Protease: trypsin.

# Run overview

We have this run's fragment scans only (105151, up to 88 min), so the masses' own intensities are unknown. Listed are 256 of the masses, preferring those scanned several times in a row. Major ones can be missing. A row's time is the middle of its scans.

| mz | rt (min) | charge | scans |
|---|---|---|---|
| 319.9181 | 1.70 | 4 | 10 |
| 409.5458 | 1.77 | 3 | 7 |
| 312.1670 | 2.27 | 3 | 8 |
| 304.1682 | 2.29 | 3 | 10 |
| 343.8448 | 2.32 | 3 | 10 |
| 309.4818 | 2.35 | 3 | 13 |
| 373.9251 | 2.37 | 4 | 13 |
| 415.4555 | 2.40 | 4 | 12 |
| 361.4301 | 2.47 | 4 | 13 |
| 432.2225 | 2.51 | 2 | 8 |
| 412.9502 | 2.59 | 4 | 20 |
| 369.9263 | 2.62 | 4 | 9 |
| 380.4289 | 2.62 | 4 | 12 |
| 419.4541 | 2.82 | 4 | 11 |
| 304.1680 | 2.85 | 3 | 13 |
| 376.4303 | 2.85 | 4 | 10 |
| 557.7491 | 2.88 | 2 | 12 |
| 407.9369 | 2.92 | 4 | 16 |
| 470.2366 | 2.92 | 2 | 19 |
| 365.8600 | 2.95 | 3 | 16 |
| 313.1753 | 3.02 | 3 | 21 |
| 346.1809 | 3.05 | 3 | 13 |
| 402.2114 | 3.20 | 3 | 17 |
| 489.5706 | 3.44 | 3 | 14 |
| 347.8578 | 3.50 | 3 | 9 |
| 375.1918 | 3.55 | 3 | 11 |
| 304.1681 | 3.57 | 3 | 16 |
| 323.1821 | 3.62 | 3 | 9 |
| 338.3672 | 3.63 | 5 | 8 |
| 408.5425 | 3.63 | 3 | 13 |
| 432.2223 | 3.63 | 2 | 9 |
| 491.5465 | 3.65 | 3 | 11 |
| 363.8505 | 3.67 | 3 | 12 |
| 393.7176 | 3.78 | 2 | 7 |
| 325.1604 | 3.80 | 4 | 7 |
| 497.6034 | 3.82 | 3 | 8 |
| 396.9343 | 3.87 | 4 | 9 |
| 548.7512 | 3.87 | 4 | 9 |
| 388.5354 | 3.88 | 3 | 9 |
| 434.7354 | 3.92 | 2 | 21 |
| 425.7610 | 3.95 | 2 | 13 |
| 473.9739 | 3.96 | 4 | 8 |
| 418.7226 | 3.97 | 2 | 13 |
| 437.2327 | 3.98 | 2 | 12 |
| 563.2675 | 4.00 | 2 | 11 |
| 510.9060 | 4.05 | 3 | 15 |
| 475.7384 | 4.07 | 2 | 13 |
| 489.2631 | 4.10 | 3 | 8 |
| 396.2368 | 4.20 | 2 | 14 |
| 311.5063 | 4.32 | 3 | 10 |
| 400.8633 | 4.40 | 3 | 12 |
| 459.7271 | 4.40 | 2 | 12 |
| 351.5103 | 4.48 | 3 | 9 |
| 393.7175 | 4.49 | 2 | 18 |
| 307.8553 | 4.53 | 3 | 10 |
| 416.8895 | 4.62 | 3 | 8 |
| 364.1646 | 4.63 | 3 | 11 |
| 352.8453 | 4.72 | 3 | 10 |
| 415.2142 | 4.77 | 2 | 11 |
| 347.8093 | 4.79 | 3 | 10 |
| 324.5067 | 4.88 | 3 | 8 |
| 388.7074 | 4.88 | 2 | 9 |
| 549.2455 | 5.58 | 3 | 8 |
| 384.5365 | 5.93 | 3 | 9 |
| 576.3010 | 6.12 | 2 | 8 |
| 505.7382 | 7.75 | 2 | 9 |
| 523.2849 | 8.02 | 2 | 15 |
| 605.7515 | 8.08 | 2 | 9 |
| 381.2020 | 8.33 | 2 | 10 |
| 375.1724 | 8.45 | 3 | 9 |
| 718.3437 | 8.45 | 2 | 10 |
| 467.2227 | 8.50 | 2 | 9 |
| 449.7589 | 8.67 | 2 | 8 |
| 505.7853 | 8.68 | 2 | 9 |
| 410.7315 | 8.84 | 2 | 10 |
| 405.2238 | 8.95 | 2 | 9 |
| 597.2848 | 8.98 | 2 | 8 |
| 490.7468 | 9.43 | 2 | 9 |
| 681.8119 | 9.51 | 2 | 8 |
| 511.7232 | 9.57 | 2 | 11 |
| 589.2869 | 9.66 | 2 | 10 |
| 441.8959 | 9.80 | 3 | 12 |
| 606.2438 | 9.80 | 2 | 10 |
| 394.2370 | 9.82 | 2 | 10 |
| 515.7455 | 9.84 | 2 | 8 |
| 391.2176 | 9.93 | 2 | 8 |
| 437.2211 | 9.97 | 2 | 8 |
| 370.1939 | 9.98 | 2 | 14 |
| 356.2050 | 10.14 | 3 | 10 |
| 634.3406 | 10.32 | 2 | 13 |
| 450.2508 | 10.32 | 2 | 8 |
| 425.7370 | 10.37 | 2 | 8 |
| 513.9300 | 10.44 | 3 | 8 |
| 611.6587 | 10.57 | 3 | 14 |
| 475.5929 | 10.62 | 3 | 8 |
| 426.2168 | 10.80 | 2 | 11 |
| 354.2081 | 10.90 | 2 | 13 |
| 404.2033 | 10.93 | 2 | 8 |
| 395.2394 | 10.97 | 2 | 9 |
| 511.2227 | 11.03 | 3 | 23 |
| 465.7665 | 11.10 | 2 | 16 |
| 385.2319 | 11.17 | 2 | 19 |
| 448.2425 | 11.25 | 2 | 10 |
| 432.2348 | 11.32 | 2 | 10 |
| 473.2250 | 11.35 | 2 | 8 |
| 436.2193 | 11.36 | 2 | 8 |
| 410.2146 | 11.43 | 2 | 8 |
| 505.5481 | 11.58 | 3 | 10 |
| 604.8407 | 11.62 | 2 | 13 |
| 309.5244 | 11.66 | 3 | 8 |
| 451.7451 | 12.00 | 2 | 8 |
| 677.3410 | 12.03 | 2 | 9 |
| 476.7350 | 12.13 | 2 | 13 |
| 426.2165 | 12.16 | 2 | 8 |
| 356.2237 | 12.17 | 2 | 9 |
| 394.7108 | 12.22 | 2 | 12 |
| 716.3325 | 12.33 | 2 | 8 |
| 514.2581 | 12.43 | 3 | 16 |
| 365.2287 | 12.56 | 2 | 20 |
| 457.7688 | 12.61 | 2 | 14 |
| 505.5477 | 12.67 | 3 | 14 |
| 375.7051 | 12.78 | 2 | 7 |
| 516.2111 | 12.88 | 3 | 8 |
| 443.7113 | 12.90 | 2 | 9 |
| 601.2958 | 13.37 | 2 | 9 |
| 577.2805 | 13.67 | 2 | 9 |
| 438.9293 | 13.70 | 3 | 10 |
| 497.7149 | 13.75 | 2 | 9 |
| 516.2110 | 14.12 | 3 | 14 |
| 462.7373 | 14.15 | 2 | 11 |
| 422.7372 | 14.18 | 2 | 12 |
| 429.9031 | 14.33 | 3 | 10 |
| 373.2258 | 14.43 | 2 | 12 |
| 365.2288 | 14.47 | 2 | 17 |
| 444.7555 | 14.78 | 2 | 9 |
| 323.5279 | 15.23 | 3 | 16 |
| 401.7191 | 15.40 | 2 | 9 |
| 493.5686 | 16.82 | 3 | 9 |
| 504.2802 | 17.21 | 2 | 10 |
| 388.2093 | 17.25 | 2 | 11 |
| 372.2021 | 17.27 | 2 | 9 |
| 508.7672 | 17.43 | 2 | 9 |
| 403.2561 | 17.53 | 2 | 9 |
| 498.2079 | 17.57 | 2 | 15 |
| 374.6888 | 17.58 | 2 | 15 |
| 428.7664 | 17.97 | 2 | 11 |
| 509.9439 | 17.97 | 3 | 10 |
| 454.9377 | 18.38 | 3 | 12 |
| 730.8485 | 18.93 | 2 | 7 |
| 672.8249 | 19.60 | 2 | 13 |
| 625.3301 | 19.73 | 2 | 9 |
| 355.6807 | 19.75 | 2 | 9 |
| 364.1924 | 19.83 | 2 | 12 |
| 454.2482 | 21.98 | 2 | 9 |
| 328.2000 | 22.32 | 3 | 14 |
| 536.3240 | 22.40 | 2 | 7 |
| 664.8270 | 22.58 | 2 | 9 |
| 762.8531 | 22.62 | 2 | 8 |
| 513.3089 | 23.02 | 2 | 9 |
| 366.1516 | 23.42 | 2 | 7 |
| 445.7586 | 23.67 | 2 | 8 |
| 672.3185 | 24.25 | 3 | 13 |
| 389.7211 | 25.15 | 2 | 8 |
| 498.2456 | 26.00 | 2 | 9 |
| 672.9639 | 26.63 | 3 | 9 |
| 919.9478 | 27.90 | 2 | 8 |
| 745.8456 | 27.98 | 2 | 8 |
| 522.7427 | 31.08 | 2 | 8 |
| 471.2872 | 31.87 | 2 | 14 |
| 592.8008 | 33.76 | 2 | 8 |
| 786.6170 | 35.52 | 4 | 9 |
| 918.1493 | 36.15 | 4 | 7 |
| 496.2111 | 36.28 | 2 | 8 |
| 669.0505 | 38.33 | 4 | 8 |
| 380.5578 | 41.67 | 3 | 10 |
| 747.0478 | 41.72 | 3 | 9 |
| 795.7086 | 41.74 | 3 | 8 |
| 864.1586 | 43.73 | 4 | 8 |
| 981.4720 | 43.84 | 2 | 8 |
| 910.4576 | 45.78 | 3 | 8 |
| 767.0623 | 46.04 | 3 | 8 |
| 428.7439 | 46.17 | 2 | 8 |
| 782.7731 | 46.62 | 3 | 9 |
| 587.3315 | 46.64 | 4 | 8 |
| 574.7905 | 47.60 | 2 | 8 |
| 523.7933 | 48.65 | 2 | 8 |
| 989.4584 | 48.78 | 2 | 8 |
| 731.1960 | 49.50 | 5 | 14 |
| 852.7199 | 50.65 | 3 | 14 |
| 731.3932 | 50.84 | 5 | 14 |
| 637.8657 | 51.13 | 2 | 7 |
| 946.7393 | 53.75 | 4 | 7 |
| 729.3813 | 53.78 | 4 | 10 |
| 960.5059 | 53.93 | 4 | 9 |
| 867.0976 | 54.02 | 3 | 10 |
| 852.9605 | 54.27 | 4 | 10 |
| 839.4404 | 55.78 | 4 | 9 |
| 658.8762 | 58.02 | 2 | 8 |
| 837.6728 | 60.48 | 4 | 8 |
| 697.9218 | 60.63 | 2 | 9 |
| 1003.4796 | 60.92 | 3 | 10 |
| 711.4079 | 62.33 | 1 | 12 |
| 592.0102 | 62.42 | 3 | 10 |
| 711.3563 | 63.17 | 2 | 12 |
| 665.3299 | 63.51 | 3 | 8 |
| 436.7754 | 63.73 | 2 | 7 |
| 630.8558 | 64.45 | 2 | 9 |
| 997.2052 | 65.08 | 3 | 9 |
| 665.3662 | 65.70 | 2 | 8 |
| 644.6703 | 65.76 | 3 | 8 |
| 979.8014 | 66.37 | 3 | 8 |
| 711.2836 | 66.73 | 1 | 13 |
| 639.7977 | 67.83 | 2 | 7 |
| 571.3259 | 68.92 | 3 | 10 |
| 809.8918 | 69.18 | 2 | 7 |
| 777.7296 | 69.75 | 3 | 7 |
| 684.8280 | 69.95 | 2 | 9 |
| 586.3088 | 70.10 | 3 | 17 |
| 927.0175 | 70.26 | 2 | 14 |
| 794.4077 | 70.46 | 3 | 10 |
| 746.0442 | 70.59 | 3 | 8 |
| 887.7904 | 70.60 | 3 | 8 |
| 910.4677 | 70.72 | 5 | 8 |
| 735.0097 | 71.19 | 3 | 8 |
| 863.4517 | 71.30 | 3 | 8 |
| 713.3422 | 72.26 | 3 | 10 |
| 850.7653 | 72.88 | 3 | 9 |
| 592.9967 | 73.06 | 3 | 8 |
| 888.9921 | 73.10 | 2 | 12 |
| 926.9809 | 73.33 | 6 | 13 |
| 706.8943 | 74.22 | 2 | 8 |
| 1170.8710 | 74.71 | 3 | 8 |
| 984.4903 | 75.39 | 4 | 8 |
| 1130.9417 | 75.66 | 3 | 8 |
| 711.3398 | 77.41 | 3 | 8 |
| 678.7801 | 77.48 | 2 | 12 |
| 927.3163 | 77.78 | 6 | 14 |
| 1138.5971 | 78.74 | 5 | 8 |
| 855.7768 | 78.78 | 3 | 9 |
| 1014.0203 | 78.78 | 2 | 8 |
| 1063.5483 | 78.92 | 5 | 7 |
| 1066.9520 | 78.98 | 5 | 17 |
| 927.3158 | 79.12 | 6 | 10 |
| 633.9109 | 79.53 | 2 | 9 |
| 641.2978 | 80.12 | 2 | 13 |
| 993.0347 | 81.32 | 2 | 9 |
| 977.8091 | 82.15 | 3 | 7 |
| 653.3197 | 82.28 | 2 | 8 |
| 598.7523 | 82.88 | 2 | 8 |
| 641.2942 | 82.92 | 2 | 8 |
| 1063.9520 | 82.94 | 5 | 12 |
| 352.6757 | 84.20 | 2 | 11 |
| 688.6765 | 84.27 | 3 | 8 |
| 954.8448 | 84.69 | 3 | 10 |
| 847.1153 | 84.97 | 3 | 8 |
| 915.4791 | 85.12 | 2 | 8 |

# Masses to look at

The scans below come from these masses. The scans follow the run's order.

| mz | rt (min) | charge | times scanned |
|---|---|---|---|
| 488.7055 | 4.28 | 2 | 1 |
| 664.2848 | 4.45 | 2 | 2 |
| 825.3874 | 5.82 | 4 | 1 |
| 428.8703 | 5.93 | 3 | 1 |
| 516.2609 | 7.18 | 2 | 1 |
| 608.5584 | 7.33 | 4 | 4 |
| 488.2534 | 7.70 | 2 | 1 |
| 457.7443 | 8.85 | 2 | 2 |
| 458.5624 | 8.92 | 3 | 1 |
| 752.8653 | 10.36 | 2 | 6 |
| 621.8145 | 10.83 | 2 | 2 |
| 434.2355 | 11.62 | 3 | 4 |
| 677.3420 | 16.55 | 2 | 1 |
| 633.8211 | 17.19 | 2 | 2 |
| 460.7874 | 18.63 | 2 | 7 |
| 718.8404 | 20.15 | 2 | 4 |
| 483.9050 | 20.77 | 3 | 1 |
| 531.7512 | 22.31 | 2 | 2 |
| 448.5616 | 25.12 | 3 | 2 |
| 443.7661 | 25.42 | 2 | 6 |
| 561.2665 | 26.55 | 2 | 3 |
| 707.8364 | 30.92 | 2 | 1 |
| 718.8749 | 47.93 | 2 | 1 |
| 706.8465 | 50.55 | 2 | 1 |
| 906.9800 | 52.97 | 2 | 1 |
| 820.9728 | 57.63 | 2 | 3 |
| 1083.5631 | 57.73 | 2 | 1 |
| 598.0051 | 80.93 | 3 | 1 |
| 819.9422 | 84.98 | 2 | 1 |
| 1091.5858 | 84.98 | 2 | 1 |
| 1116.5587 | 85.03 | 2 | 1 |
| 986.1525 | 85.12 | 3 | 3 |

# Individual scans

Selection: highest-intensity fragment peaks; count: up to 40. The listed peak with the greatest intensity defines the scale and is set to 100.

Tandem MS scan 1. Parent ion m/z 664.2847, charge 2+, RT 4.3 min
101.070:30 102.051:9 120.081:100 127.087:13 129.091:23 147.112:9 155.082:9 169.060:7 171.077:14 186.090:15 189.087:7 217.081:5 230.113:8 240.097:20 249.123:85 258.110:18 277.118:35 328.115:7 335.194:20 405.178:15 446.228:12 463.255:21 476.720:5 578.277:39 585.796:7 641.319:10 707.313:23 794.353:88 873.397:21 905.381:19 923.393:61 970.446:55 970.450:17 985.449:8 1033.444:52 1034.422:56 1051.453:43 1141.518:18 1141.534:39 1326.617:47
Peak labels: 101.070 [Imm-Q], 120.081 [Imm-F], 147.112 [y1], 171.077 [ST-H2O internal], 189.087 [ST internal], 217.081 [ES internal], 230.113 [EQ-CO internal], 240.097 [EQ-H2O internal], 249.123 [a2], 258.110 [EQ internal], 277.118 [b2], 335.194 [y3], 405.178 [b3], 446.228 [y4-NH3], 463.255 [y4], 578.277 [y5], 707.313 [y6], 794.353 [y7], 905.381 [y8-H2O], 923.393 [y8], 1033.444 [y9-H2O], 1034.422 [y9-NH3], 1051.453 [y9]
Sequences that fit: {"FEQESEDQSTK": "99%"}

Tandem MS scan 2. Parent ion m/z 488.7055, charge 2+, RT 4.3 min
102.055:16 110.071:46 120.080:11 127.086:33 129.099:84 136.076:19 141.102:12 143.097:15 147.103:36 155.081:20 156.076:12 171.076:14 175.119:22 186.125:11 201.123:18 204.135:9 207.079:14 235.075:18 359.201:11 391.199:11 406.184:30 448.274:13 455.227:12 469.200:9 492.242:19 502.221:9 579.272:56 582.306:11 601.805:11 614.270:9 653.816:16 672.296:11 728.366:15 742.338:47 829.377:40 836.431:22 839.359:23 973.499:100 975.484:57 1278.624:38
Peak labels: 102.055 [Imm-E], 136.076 [Imm-Y], 171.076 [b2-CH4SO], 175.119 [y1], 207.079 [a2], 235.075 [b2], 406.184 [y7-H2O++], 492.242 [y4], 579.272 [y5], 742.338 [y6], 829.377 [y7]
Sequences that fit: {"M[+15.9949]SYSTSER": "99%"}

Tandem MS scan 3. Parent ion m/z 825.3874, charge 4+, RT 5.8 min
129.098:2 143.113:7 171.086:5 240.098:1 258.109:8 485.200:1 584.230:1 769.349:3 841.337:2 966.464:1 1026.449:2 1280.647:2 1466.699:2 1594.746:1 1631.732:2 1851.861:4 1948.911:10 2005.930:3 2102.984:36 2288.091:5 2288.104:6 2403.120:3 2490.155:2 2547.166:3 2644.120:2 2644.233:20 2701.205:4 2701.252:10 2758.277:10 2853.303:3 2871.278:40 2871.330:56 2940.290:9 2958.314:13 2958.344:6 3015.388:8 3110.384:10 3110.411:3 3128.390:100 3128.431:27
Peak labels: 240.098 [P[+15.9949]GS-H2O internal], 258.109 [P[+15.9949]GS internal], 485.200 [P[+15.9949]GSP[+15.9949]GG internal], 966.464 [y10], 1280.647 [y13], 1466.699 [y15], 1594.746 [y16], 1851.861 [y19], 1948.911 [y20], 2005.930 [y21], 2102.984 [y22], 2288.104 [y24], 2403.120 [y25], 2490.155 [y26], 2547.166 [y27], 2644.233 [y28], 2701.252 [y29], 2758.277 [y30], 2853.303 [y31-H2O], 2871.330 [y31], 2958.344 [y32], 3015.388 [y33], 3110.411 [y34-H2O], 3128.431 [y34]
Sequences that fit: {"GIP[+15.9949]GSP[+15.9949]GGPGSDGKPGPP[+15.9949]GSQGETGRP[+15.9949]GPP[+15.9949]GSP[+15.9949]GPR": "60%"}

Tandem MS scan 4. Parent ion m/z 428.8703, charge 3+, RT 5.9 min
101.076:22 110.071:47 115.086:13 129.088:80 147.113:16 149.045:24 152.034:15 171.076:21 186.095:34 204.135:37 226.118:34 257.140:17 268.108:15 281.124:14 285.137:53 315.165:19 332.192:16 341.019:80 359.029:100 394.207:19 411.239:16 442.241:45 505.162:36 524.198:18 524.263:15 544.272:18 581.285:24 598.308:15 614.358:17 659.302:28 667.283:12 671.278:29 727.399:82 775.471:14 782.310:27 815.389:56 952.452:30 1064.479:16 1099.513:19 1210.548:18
Peak labels: 110.071 [Imm-H], 147.113 [y1], 204.135 [y2], 315.165 [y3-NH3], 332.192 [y3], 544.272 [y5], 659.302 [y6], 815.389 [y8], 952.452 [y9], 1099.513 [y10], 1210.548 [y11-NH3]
Sequences that fit: {"GQFHGVDDPQGK": "99%"}

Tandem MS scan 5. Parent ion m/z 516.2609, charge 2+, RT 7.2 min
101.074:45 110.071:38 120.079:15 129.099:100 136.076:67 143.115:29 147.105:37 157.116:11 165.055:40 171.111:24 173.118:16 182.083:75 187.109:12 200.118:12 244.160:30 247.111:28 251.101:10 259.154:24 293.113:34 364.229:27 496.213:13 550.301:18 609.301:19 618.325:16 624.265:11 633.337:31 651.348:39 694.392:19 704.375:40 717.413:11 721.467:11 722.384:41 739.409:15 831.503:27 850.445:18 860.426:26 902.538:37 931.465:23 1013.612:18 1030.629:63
Peak labels: 110.071 [Imm-H], 136.076 [Imm-Y], 182.083 [y1], 293.113 [y2-NH3], 550.301 [b5], 633.337 [b6-H2O], 651.348 [b6], 694.392 [a7], 704.375 [b7-H2O], 722.384 [b7], 850.445 [b8]
Sequences that fit: {"LIHGETAQY": "99%"}

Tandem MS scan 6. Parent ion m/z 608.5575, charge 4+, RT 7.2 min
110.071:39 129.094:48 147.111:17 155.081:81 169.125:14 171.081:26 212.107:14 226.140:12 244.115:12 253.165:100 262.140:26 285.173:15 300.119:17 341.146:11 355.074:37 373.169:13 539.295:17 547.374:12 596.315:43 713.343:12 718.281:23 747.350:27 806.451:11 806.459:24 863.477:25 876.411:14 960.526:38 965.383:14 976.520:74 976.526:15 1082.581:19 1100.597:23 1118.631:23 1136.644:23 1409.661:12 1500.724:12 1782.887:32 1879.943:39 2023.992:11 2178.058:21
Peak labels: 110.071 [Imm-H], 155.081 [b2], 539.295 [y5], 596.315 [y6], 806.451 [y8], 863.477 [y9], 976.520 [y10], 1500.724 [y16], 1782.887 [y19], 1879.943 [y20], 2023.992 [y22], 2178.058 [y24]
Sequences that fit: {"GPVGPSGPPGKDGASGHP[+15.9949]GPIGPP[+15.9949]GPR": "25%", "GPVGPSGPP[+15.9949]GKDGASGHPGPIGPP[+15.9949]GPR": "5%"}
The fragments leave the site open.

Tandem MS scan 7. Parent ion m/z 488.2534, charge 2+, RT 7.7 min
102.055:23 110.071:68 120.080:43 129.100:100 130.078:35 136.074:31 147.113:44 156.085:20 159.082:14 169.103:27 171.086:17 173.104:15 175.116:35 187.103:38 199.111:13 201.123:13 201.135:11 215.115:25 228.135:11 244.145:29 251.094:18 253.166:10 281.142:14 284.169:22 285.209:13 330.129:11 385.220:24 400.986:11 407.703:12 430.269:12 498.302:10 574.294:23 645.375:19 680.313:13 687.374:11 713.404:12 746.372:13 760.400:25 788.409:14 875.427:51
Peak labels: 110.071 [Imm-H], 120.080 [Imm-F], 147.113 [y1], 284.169 [y2], 330.129 [b3], 385.220 [y3], 498.302 [y4], 645.375 [y5], 760.400 [y6], 875.427 [y7]
Sequences that fit: {"VDDFITHK selected as M+1": "99%"}

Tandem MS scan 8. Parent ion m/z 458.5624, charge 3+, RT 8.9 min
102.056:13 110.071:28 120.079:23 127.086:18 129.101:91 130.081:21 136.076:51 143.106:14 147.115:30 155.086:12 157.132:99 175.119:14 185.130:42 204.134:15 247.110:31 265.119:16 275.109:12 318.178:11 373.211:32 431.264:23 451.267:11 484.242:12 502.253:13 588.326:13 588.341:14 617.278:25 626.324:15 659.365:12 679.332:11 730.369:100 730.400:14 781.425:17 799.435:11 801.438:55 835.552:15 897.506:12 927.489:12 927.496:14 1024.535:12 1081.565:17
Peak labels: 102.056 [a1], 110.071 [Imm-H], 129.101 [y1-H2O], 136.076 [Imm-Y], 147.115 [y1], 265.119 [a2], 626.324 [y5], 927.489 [y8], 1024.535 [y9], 1081.565 [y10]
Sequences that fit: {"EYGPSTLHVQDK": "90%"}

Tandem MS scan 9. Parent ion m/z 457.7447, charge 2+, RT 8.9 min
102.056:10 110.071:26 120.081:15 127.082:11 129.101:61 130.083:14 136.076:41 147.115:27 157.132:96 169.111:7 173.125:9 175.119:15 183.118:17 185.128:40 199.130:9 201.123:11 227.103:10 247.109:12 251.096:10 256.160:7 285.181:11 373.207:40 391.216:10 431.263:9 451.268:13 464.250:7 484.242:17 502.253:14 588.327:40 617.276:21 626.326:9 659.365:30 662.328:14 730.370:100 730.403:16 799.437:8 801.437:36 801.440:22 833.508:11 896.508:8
Peak labels: 102.056 [Imm-E], 129.101 [y1-H2O], 147.115 [y1], 157.132 [a2], 185.128 [b2], 227.103 [EP internal], 373.207 [y3], 484.242 [y4-H2O], 502.253 [y4], 617.276 [y5], 730.370 [y6]
Sequences that fit: {"AILDEPEK": "99%"}

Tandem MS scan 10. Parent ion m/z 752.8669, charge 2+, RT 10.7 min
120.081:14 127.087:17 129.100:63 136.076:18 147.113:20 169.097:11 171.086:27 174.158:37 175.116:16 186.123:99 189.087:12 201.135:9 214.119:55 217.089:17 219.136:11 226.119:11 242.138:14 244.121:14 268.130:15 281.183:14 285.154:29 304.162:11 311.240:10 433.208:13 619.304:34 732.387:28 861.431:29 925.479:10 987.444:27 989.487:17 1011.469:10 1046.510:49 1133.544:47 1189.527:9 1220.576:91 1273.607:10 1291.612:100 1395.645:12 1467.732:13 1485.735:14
Peak labels: 175.116 [y1], 186.123 [a2], 214.119 [b2], 268.130 [b3-NH3], 285.154 [b3], 304.162 [y2], 433.208 [y3], 619.304 [y5], 732.387 [y6], 861.431 [y7], 989.487 [y8], 1046.510 [y9], 1133.544 [y10], 1220.576 [y11], 1273.607 [y12-H2O], 1291.612 [y12]
Sequences that fit: {"NVASSGQELSVEER": "99%"}

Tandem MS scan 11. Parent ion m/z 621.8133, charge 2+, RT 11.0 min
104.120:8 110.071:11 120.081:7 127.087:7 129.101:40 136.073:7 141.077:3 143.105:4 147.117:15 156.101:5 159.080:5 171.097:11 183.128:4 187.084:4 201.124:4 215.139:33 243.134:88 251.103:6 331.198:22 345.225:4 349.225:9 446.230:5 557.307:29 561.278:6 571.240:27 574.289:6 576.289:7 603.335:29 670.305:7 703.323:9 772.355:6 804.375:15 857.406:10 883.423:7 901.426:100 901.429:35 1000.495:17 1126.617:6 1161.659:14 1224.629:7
Peak labels: 129.101 [y1-H2O], 215.139 [a2], 243.134 [b2], 331.198 [y3], 446.230 [y4], 571.240 [PTEQD internal], 574.289 [y5], 703.323 [y6], 804.375 [y7], 883.423 [y8-H2O], 901.426 [y8], 1000.495 [y9]
Sequences that fit: {"IEVPTEQDPSK": "99%"}

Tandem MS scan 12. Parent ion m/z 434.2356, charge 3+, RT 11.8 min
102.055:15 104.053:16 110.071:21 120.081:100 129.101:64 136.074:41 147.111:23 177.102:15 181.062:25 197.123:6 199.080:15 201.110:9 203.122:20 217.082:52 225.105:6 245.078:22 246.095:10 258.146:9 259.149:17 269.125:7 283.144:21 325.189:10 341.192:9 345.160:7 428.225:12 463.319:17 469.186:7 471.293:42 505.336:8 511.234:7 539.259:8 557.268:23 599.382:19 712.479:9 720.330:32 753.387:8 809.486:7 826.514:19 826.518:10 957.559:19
Peak labels: 102.055 [Imm-E], 104.053 [Imm-M], 129.101 [y1-H2O], 147.111 [y1], 217.082 [a2], 245.078 [b2], 258.146 [y2-NH3], 325.189 [PVQ internal], 345.160 [VMN internal], 428.225 [parent-H2O+++], 471.293 [y4], 599.382 [y5], 712.479 [y6], 809.486 [y7-NH3], 826.514 [y7], 957.559 [y8]
Sequences that fit: {"DEVMNIKPVQK": "99%"}

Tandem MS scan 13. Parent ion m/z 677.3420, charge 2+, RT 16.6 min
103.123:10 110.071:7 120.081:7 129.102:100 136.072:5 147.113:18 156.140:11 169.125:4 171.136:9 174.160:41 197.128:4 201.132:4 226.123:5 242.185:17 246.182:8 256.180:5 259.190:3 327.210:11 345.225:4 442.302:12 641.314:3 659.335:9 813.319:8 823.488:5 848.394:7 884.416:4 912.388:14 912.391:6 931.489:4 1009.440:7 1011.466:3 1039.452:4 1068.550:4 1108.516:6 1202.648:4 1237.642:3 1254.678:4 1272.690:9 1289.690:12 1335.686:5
Peak labels: 110.071 [Imm-H], 129.102 [y1-H2O], 147.113 [y1], 246.182 [y2], 442.302 [y4], 813.319 [b7], 848.394 [b8-CH4SO], 912.388 [b8], 931.489 [y8], 1009.440 [b9], 1068.550 [y9], 1108.516 [b10]
Sequences that fit: {"PSTHNM[+15.9949]EVPVVK": "99%"}

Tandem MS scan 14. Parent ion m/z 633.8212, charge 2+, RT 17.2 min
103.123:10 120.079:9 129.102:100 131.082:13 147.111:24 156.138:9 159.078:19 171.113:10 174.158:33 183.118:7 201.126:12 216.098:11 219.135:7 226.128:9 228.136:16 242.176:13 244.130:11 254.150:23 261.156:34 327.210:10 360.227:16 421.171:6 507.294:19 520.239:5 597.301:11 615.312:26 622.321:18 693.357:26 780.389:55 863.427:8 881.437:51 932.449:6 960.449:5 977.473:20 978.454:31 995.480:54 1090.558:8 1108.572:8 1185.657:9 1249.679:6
Peak labels: 120.079 [Imm-F], 129.102 [y1-H2O], 131.082 [a2], 147.111 [y1], 159.078 [b2], 216.098 [NT internal], 228.136 [LN internal], 244.130 [y2-NH3], 254.150 [b3-H2O], 261.156 [y2], 360.227 [y3], 421.171 [SADF internal], 507.294 [y4], 622.321 [y5], 693.357 [y6], 780.389 [y7], 863.427 [y8-H2O], 881.437 [y8], 977.473 [y9-H2O], 978.454 [y9-NH3], 995.480 [y9], 1090.558 [y10-H2O], 1108.572 [y10]
Sequences that fit: {"ASLNTSADFVNK": "99%"}

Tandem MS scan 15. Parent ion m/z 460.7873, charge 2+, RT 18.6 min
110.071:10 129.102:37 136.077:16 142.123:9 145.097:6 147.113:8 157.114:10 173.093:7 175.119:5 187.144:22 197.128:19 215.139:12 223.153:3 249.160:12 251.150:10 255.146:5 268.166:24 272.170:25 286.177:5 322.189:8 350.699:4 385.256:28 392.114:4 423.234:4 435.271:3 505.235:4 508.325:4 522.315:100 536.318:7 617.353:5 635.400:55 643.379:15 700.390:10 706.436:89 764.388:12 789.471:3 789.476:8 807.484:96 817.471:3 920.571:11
Peak labels: 110.071 [Imm-H], 145.097 [TA-CO internal], 173.093 [TA internal], 175.119 [y1], 187.144 [a2], 197.128 [b2-H2O], 215.139 [b2], 223.153 [LH-CO internal], 251.150 [LH internal], 255.146 [y2-NH3], 268.166 [b3-H2O], 272.170 [y2], 286.177 [b3], 322.189 [ALH internal], 385.256 [y3], 423.234 [TALH internal], 435.271 [ALHL internal], 508.325 [a5], 522.315 [y4], 536.318 [b5], 635.400 [y5], 706.436 [y6], 789.471 [y7-H2O], 807.484 [y7], 920.571 [parent]
Sequences that fit: {"ITALHLPR": "99%"}

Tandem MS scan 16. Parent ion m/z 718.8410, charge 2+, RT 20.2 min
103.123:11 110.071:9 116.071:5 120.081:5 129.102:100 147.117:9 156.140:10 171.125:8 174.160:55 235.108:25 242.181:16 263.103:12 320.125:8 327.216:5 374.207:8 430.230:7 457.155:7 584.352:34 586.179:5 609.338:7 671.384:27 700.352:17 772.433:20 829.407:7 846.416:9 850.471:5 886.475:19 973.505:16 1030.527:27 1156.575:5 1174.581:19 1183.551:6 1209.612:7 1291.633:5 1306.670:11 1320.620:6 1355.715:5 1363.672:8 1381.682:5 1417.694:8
Peak labels: 120.081 [Imm-F], 235.108 [a2], 263.103 [b2], 320.125 [b3], 584.352 [y6], 671.384 [y7], 772.433 [y8], 886.475 [y9], 973.505 [y10], 1030.527 [y11], 1156.575 [y13-H2O], 1174.581 [y13]
Sequences that fit: {"DFGSGSNTSPLGAAR": "99%"}

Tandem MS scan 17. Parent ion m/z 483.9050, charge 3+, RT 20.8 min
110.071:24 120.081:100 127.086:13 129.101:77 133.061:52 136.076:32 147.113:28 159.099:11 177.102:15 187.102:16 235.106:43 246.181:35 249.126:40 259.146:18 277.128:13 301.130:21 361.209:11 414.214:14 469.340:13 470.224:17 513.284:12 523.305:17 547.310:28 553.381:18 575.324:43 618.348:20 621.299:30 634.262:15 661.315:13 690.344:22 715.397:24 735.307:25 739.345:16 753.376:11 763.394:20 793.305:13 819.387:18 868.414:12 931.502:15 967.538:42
Peak labels: 110.071 [Imm-H], 120.081 [Imm-F], 129.101 [y1-H2O], 136.076 [Imm-Y], 147.113 [y1], 235.106 [a2], 246.181 [y2], 361.209 [y3], 470.224 [PASVD internal], 547.310 [y5], 618.348 [y6], 634.262 [b5], 715.397 [y7], 735.307 [b6]
Sequences that fit: {"DFYHATPASVDVK": "99%"}

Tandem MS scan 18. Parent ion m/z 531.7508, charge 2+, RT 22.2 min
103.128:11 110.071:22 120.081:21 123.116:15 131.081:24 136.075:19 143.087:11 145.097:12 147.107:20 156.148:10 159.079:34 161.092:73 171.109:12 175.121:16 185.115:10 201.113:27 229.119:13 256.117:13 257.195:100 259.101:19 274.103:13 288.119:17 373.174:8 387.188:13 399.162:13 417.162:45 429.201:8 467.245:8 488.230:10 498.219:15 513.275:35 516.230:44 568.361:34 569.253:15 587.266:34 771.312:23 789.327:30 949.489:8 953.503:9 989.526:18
Peak labels: 131.081 [a2], 159.079 [b2], 161.092 [y2], 229.119 [EV internal], 274.103 [ASD internal], 288.119 [b3], 373.174 [VASD internal], 387.188 [EVAS internal], 417.162 [b4], 429.201 [AEEV internal], 498.219 [b5-H2O], 516.230 [b5], 569.253 [b6-H2O], 587.266 [b6], 771.312 [b8-H2O], 789.327 [b8]
Sequences that fit: {"SAEEVASDIAA": "99%"}

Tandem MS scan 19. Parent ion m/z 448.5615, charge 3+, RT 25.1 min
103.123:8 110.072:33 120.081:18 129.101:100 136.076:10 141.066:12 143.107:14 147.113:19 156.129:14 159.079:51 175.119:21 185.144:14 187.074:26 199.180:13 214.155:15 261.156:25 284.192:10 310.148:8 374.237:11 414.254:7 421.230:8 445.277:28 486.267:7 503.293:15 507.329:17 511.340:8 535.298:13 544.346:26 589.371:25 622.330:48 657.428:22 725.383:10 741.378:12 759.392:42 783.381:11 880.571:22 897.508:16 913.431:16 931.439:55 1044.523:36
Peak labels: 110.072 [Imm-H], 120.081 [Imm-F], 159.079 [a2], 175.119 [y1], 187.074 [b2], 535.298 [y4], 622.330 [y5], 741.378 [y6-H2O], 759.392 [y6], 913.431 [y8-H2O], 931.439 [y8], 1044.523 [y9]
Sequences that fit: {"DALLGDHSNFVR": "99%"}

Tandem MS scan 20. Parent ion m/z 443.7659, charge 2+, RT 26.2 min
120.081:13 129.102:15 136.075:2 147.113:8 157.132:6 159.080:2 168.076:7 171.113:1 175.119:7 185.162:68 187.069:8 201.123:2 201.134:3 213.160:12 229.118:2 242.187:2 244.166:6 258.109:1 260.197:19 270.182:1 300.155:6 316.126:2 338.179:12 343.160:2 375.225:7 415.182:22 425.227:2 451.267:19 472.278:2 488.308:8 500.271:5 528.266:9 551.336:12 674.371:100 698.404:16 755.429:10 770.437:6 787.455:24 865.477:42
Peak labels: 129.102 [y1-H2O], 147.113 [y1], 171.113 [IG internal], 185.162 [a2], 201.123 [ID-CO internal], 213.160 [b2], 229.118 [ID internal], 242.187 [a3], 260.197 [y2], 270.182 [b3], 300.155 [IGE internal], 375.225 [y3], 415.182 [GEID internal], 488.308 [y4], 674.371 [y6], 787.455 [y7]
Sequences that fit: {"VIGEIDIK": "99%"}

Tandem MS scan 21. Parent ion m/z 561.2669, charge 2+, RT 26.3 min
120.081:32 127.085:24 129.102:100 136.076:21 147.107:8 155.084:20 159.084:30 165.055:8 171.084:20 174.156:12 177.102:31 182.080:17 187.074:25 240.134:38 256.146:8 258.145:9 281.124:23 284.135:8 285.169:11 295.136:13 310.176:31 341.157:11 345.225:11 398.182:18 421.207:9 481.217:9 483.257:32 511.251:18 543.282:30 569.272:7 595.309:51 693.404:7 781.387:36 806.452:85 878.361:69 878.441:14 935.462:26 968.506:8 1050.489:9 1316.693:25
Peak labels: 136.076 [Imm-Y], 182.080 [y1], 187.074 [b2], 310.176 [y2], 398.182 [GPWG internal], 421.207 [y3-H2O], 569.272 [PWGVE internal], 595.309 [y5], 781.387 [y6], 878.441 [y7], 935.462 [y8], 1050.489 [y9]
Sequences that fit: {"ADGPWGVEKY": "99%"}

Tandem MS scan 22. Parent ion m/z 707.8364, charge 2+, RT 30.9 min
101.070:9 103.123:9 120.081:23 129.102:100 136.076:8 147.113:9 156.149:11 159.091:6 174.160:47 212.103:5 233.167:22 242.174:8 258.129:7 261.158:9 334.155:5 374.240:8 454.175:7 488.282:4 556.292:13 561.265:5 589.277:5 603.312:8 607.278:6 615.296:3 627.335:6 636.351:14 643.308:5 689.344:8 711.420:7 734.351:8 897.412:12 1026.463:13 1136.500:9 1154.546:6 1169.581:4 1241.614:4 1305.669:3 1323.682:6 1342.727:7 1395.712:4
Peak labels: 101.070 [Imm-Q], 120.081 [Imm-F], 129.102 [y1-H2O], 136.076 [Imm-Y], 147.113 [y1], 233.167 [a2], 261.158 [b2], 374.240 [y3], 488.282 [y4], 603.312 [y5], 734.351 [y6], 897.412 [y7], 1026.463 [y8], 1136.500 [y9-H2O]
Sequences that fit: {"FLQEYMDNVQK": "99%"}

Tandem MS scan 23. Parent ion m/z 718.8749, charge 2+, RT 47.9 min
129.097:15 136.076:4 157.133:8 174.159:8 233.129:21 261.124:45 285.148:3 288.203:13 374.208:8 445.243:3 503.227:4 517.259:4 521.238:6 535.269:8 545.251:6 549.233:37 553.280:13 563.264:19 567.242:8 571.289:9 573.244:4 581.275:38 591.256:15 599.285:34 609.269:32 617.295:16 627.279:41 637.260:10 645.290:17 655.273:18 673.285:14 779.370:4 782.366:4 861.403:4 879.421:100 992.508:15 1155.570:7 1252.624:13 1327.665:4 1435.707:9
Peak labels: 136.076 [Imm-Y], 157.133 [a2], 288.203 [y2], 374.208 [IPY internal], 445.243 [b4], 782.366 [y6], 861.403 [y7-H2O], 879.421 [y7], 992.508 [y8], 1155.570 [y9], 1252.624 [y10]
Sequences that fit: {"AIPYIPTYDDLR": "99%"}

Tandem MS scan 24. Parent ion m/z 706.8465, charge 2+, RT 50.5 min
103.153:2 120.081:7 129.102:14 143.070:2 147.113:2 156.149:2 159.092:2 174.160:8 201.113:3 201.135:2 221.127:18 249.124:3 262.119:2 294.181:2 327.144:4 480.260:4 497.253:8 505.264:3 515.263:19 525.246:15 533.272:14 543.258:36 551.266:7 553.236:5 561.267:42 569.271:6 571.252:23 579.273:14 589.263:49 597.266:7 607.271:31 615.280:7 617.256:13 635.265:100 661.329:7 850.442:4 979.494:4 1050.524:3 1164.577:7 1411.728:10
Peak labels: 120.081 [Imm-F], 129.102 [y1-H2O], 147.113 [y1], 159.092 [Imm-W], 221.127 [a2], 249.124 [b2], 294.181 [y2], 480.260 [y3], 850.442 [y6], 979.494 [y7], 1050.524 [y8], 1164.577 [y9]
Sequences that fit: {"TFNAEQIEWFK": "90%"}

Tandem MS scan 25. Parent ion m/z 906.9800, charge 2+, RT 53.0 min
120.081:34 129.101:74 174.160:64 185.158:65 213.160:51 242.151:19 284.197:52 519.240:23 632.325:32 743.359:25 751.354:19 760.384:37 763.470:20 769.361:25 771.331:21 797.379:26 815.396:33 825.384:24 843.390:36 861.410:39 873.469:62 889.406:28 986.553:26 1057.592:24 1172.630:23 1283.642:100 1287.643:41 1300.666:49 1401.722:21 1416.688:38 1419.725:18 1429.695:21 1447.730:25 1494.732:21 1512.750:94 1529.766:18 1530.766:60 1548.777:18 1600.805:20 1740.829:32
Peak labels: 129.101 [y1-H2O], 213.160 [b2], 284.197 [b3], 519.240 [y4], 632.325 [y5], 743.359 [y6-NH3], 760.384 [y6], 873.469 [y7], 986.553 [y8], 1057.592 [y9], 1287.643 [y11], 1416.688 [y12], 1512.750 [y13-NH3], 1529.766 [y13], 1600.805 [y14]
Sequences that fit: {"LVALEDDAILQLNEEK": "99%"}

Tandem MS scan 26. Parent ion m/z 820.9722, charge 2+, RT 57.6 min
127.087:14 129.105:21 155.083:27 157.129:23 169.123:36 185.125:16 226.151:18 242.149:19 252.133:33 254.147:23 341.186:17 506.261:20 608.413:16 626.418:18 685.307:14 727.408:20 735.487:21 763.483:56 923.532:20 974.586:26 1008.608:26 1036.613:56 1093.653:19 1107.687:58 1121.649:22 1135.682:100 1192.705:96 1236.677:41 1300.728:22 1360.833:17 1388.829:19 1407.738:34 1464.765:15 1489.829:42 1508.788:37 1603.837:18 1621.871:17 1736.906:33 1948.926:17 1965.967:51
Peak labels: 185.125 [b2], 242.149 [b3], 506.261 [y5], 727.408 [b7], 923.532 [b9], 1036.613 [b10], 1107.687 [a11], 1135.682 [b11], 1192.705 [b12], 1300.728 [y12], 1360.833 [a14], 1388.829 [b14]
Sequences that fit: {"ALGVETRPVLVGPVSF": "99%"}

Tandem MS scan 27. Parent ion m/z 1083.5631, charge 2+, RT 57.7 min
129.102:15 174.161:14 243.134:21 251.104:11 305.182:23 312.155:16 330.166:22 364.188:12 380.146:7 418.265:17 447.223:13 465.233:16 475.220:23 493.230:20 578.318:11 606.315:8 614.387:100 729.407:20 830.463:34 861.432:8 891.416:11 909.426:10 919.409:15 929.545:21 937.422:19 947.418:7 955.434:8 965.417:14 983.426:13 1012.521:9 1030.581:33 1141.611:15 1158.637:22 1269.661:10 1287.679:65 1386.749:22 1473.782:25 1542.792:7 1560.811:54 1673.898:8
Peak labels: 129.102 [y1-H2O], 243.134 [b2], 251.104 [SY internal], 305.182 [y3], 312.155 [b3-H2O], 330.166 [b3], 364.188 [SYI internal], 380.146 [ESY internal], 418.265 [y4], 465.233 [a4], 475.220 [b4-H2O], 493.230 [b4], 578.318 [a5], 606.315 [b5], 614.387 [y6], 830.463 [y8], 861.432 [b8-H2O], 1030.581 [y10], 1141.611 [y11-NH3], 1158.637 [y11], 1269.661 [y12-H2O], 1287.679 [y12], 1386.749 [y13], 1473.782 [y14], 1542.792 [y15-H2O], 1560.811 [y15], 1673.898 [y16]
Sequences that fit: {"LESYISSVEQTVTDPVLSAK": "99%"}

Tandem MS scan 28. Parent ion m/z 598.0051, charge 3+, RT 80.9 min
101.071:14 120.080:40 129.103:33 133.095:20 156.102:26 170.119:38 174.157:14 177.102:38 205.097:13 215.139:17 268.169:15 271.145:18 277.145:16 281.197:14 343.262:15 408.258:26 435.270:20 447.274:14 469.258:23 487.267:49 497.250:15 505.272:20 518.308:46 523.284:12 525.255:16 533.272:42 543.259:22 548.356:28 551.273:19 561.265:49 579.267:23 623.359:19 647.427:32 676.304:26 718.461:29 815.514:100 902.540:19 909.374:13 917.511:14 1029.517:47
Peak labels: 101.071 [Imm-Q], 120.080 [Imm-F], 177.102 [a2], 205.097 [b2], 408.258 [y7++], 435.270 [y3], 548.356 [y4], 647.427 [y5], 718.461 [y6], 815.514 [y7], 902.540 [y8]
Sequences that fit: {"GFQEILTTSPAVLFIR": "90%"}

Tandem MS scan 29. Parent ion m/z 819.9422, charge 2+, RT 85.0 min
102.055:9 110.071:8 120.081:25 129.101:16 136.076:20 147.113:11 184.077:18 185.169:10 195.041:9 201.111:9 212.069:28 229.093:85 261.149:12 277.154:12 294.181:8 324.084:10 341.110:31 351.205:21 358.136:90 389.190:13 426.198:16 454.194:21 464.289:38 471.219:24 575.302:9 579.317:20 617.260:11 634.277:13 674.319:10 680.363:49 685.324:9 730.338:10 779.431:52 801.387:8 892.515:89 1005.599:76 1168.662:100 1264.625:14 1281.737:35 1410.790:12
Peak labels: 102.055 [Imm-E], 120.081 [Imm-F], 129.101 [y1-H2O], 136.076 [Imm-Y], 147.113 [y1], 212.069 [b2-NH3], 229.093 [b2], 277.154 [y2-NH3], 294.181 [y2], 341.110 [b3-NH3], 351.205 [y3], 358.136 [b3], 454.194 [b4-NH3], 464.289 [y4], 471.219 [b4], 579.317 [y5], 617.260 [b5-NH3], 680.363 [y6], 730.338 [b6-NH3], 779.431 [y7], 892.515 [y8], 1005.599 [y9], 1168.662 [y10], 1281.737 [y11], 1410.790 [y12]
Sequences that fit: {"NNELYILVTDLGFK": "99%"}

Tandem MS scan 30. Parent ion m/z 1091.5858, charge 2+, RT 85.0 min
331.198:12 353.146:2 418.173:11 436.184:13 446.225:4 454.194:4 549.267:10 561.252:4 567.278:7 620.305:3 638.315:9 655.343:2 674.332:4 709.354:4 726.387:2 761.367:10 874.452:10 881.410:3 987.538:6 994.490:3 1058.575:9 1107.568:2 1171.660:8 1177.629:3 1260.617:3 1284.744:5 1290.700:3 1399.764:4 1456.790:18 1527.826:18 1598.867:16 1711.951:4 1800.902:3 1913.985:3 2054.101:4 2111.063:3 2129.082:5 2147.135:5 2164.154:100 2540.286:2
Peak labels: 331.198 [y3], 353.146 [b4-NH3], 446.225 [y4], 454.194 [b5-NH3], 561.252 [y5], 567.278 [b6-NH3], 638.315 [b7-NH3], 655.343 [b7], 674.332 [y6], 709.354 [b8-NH3], 761.367 [y7], 874.452 [y8], 987.538 [y9], 994.490 [b11-NH3], 1058.575 [y10], 1107.568 [b12-NH3], 1171.660 [y11], 1177.629 [b13-H2O], 1284.744 [y12], 1290.700 [b14-H2O], 1399.764 [y13], 1456.790 [y14], 1527.826 [y15], 1598.867 [y16], 1711.951 [y17], 2054.101 [y21]
Sequences that fit: {"QPGSTLAAGDILAILSLDDPSK": "99%"}

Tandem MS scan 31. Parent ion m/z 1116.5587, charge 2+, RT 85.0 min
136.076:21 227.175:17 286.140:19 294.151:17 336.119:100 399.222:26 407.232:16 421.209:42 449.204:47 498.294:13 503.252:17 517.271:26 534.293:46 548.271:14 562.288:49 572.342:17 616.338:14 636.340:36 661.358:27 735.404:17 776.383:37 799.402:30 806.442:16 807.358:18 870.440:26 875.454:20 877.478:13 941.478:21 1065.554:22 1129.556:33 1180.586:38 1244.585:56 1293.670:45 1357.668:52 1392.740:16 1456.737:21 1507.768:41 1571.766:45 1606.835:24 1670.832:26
Peak labels: 136.076 [Imm-Y], 227.175 [LL internal], 286.140 [GDL internal], 294.151 [y2], 336.119 [b3], 399.222 [GDLL internal], 407.232 [y3], 421.209 [a4], 449.204 [b4], 534.293 [a5], 562.288 [b5], 572.342 [y5-CH4SO], 636.340 [y5], 661.358 [b6], 735.404 [y6-CH4SO], 776.383 [b7], 799.402 [y6], 806.442 [y7-CH4SO], 870.440 [y7], 875.454 [b8], 877.478 [y8-CH4SO], 941.478 [y8], 1065.554 [y10-CH4SO], 1129.556 [y10], 1180.586 [y11-CH4SO], 1244.585 [y11], 1293.670 [y12-CH4SO], 1357.668 [y12], 1392.740 [y13-CH4SO], 1456.737 [y13], 1507.768 [y14-CH4SO], 1571.766 [y14], 1606.835 [y15-CH4SO], 1670.832 [y15]
Sequences that fit: {"YGDLLVDVIDSTAAYTQLM[+15.9949]K": "99%"}

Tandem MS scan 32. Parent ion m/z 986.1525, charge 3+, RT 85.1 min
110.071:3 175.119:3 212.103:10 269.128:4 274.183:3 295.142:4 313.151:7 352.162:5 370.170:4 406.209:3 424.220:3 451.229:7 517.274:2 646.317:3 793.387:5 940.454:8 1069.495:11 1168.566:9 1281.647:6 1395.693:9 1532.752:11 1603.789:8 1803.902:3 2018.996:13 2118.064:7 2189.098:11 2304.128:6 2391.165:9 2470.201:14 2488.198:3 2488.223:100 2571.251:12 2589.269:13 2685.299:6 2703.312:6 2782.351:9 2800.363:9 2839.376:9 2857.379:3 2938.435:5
Peak labels: 110.071 [Imm-H], 175.119 [y1], 212.103 [PN internal], 295.142 [FF internal], 313.151 [PNT internal], 370.170 [GPNT internal], 451.229 [b5-H2O], 517.274 [y4], 646.317 [y5], 793.387 [y6], 940.454 [y7], 1069.495 [y8], 1168.566 [y9], 1281.647 [y10], 1395.693 [y11], 1532.752 [y12], 1603.789 [y13], 1803.902 [y15], 2018.996 [y17], 2118.064 [y18], 2189.098 [y19], 2304.128 [y20], 2391.165 [y21], 2470.201 [y22-H2O], 2488.198 [y22], 2571.251 [y23-H2O], 2589.269 [y23], 2685.299 [y24-H2O], 2703.312 [y24], 2782.351 [b26], 2800.363 [y25], 2839.376 [y26-H2O], 2857.379 [y26]
Sequences that fit: {"VGPNTPSDAVSQSIAHNLVEFFENEVR": "99%"}

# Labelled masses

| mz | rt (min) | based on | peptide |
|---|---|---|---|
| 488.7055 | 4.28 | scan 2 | M[+15.9949]SYSTSER |
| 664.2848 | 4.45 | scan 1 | FEQESEDQSTK |
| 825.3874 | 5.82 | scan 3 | GIP[+15.9949]GSP[+15.9949]GGPGSDGKPGPP[+15.9949]GSQGETGRP[+15.9949]GPP[+15.9949]GSP[+15.9949]GPR (uncertain) |
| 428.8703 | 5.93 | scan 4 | GQFHGVDDPQGK |
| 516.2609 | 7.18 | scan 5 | LIHGETAQY |
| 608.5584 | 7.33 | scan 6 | GPVGPSGPPGKDGASGHP[+15.9949]GPIGPP[+15.9949]GPR (only a guess) |
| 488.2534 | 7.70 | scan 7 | VDDFITHK selected as M+1 |
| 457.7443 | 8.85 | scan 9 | AILDEPEK |
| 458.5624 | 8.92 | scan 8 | EYGPSTLHVQDK |
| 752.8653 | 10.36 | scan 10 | NVASSGQELSVEER |
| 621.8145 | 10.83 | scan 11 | IEVPTEQDPSK |
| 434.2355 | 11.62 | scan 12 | DEVMNIKPVQK |
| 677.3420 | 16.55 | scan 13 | PSTHNM[+15.9949]EVPVVK |
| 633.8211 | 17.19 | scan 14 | ASLNTSADFVNK |
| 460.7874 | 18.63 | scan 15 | ITALHLPR |
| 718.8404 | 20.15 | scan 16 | DFGSGSNTSPLGAAR |
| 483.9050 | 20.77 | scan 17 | DFYHATPASVDVK |
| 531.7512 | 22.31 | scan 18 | SAEEVASDIAA |
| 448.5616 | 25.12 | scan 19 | DALLGDHSNFVR |
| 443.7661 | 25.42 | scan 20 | VIGEIDIK |
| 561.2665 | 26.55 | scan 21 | ADGPWGVEKY |
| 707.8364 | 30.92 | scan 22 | FLQEYMDNVQK |
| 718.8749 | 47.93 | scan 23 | AIPYIPTYDDLR |
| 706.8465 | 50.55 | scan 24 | TFNAEQIEWFK |
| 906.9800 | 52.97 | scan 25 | LVALEDDAILQLNEEK |
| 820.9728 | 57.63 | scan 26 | ALGVETRPVLVGPVSF |
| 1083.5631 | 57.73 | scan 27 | LESYISSVEQTVTDPVLSAK |
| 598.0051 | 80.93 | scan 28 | GFQEILTTSPAVLFIR |
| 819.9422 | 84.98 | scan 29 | NNELYILVTDLGFK |
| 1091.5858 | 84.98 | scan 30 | QPGSTLAAGDILAILSLDDPSK |
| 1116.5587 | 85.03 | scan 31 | YGDLLVDVIDSTAAYTQLM[+15.9949]K |
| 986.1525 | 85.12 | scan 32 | VGPNTPSDAVSQSIAHNLVEFFENEVR |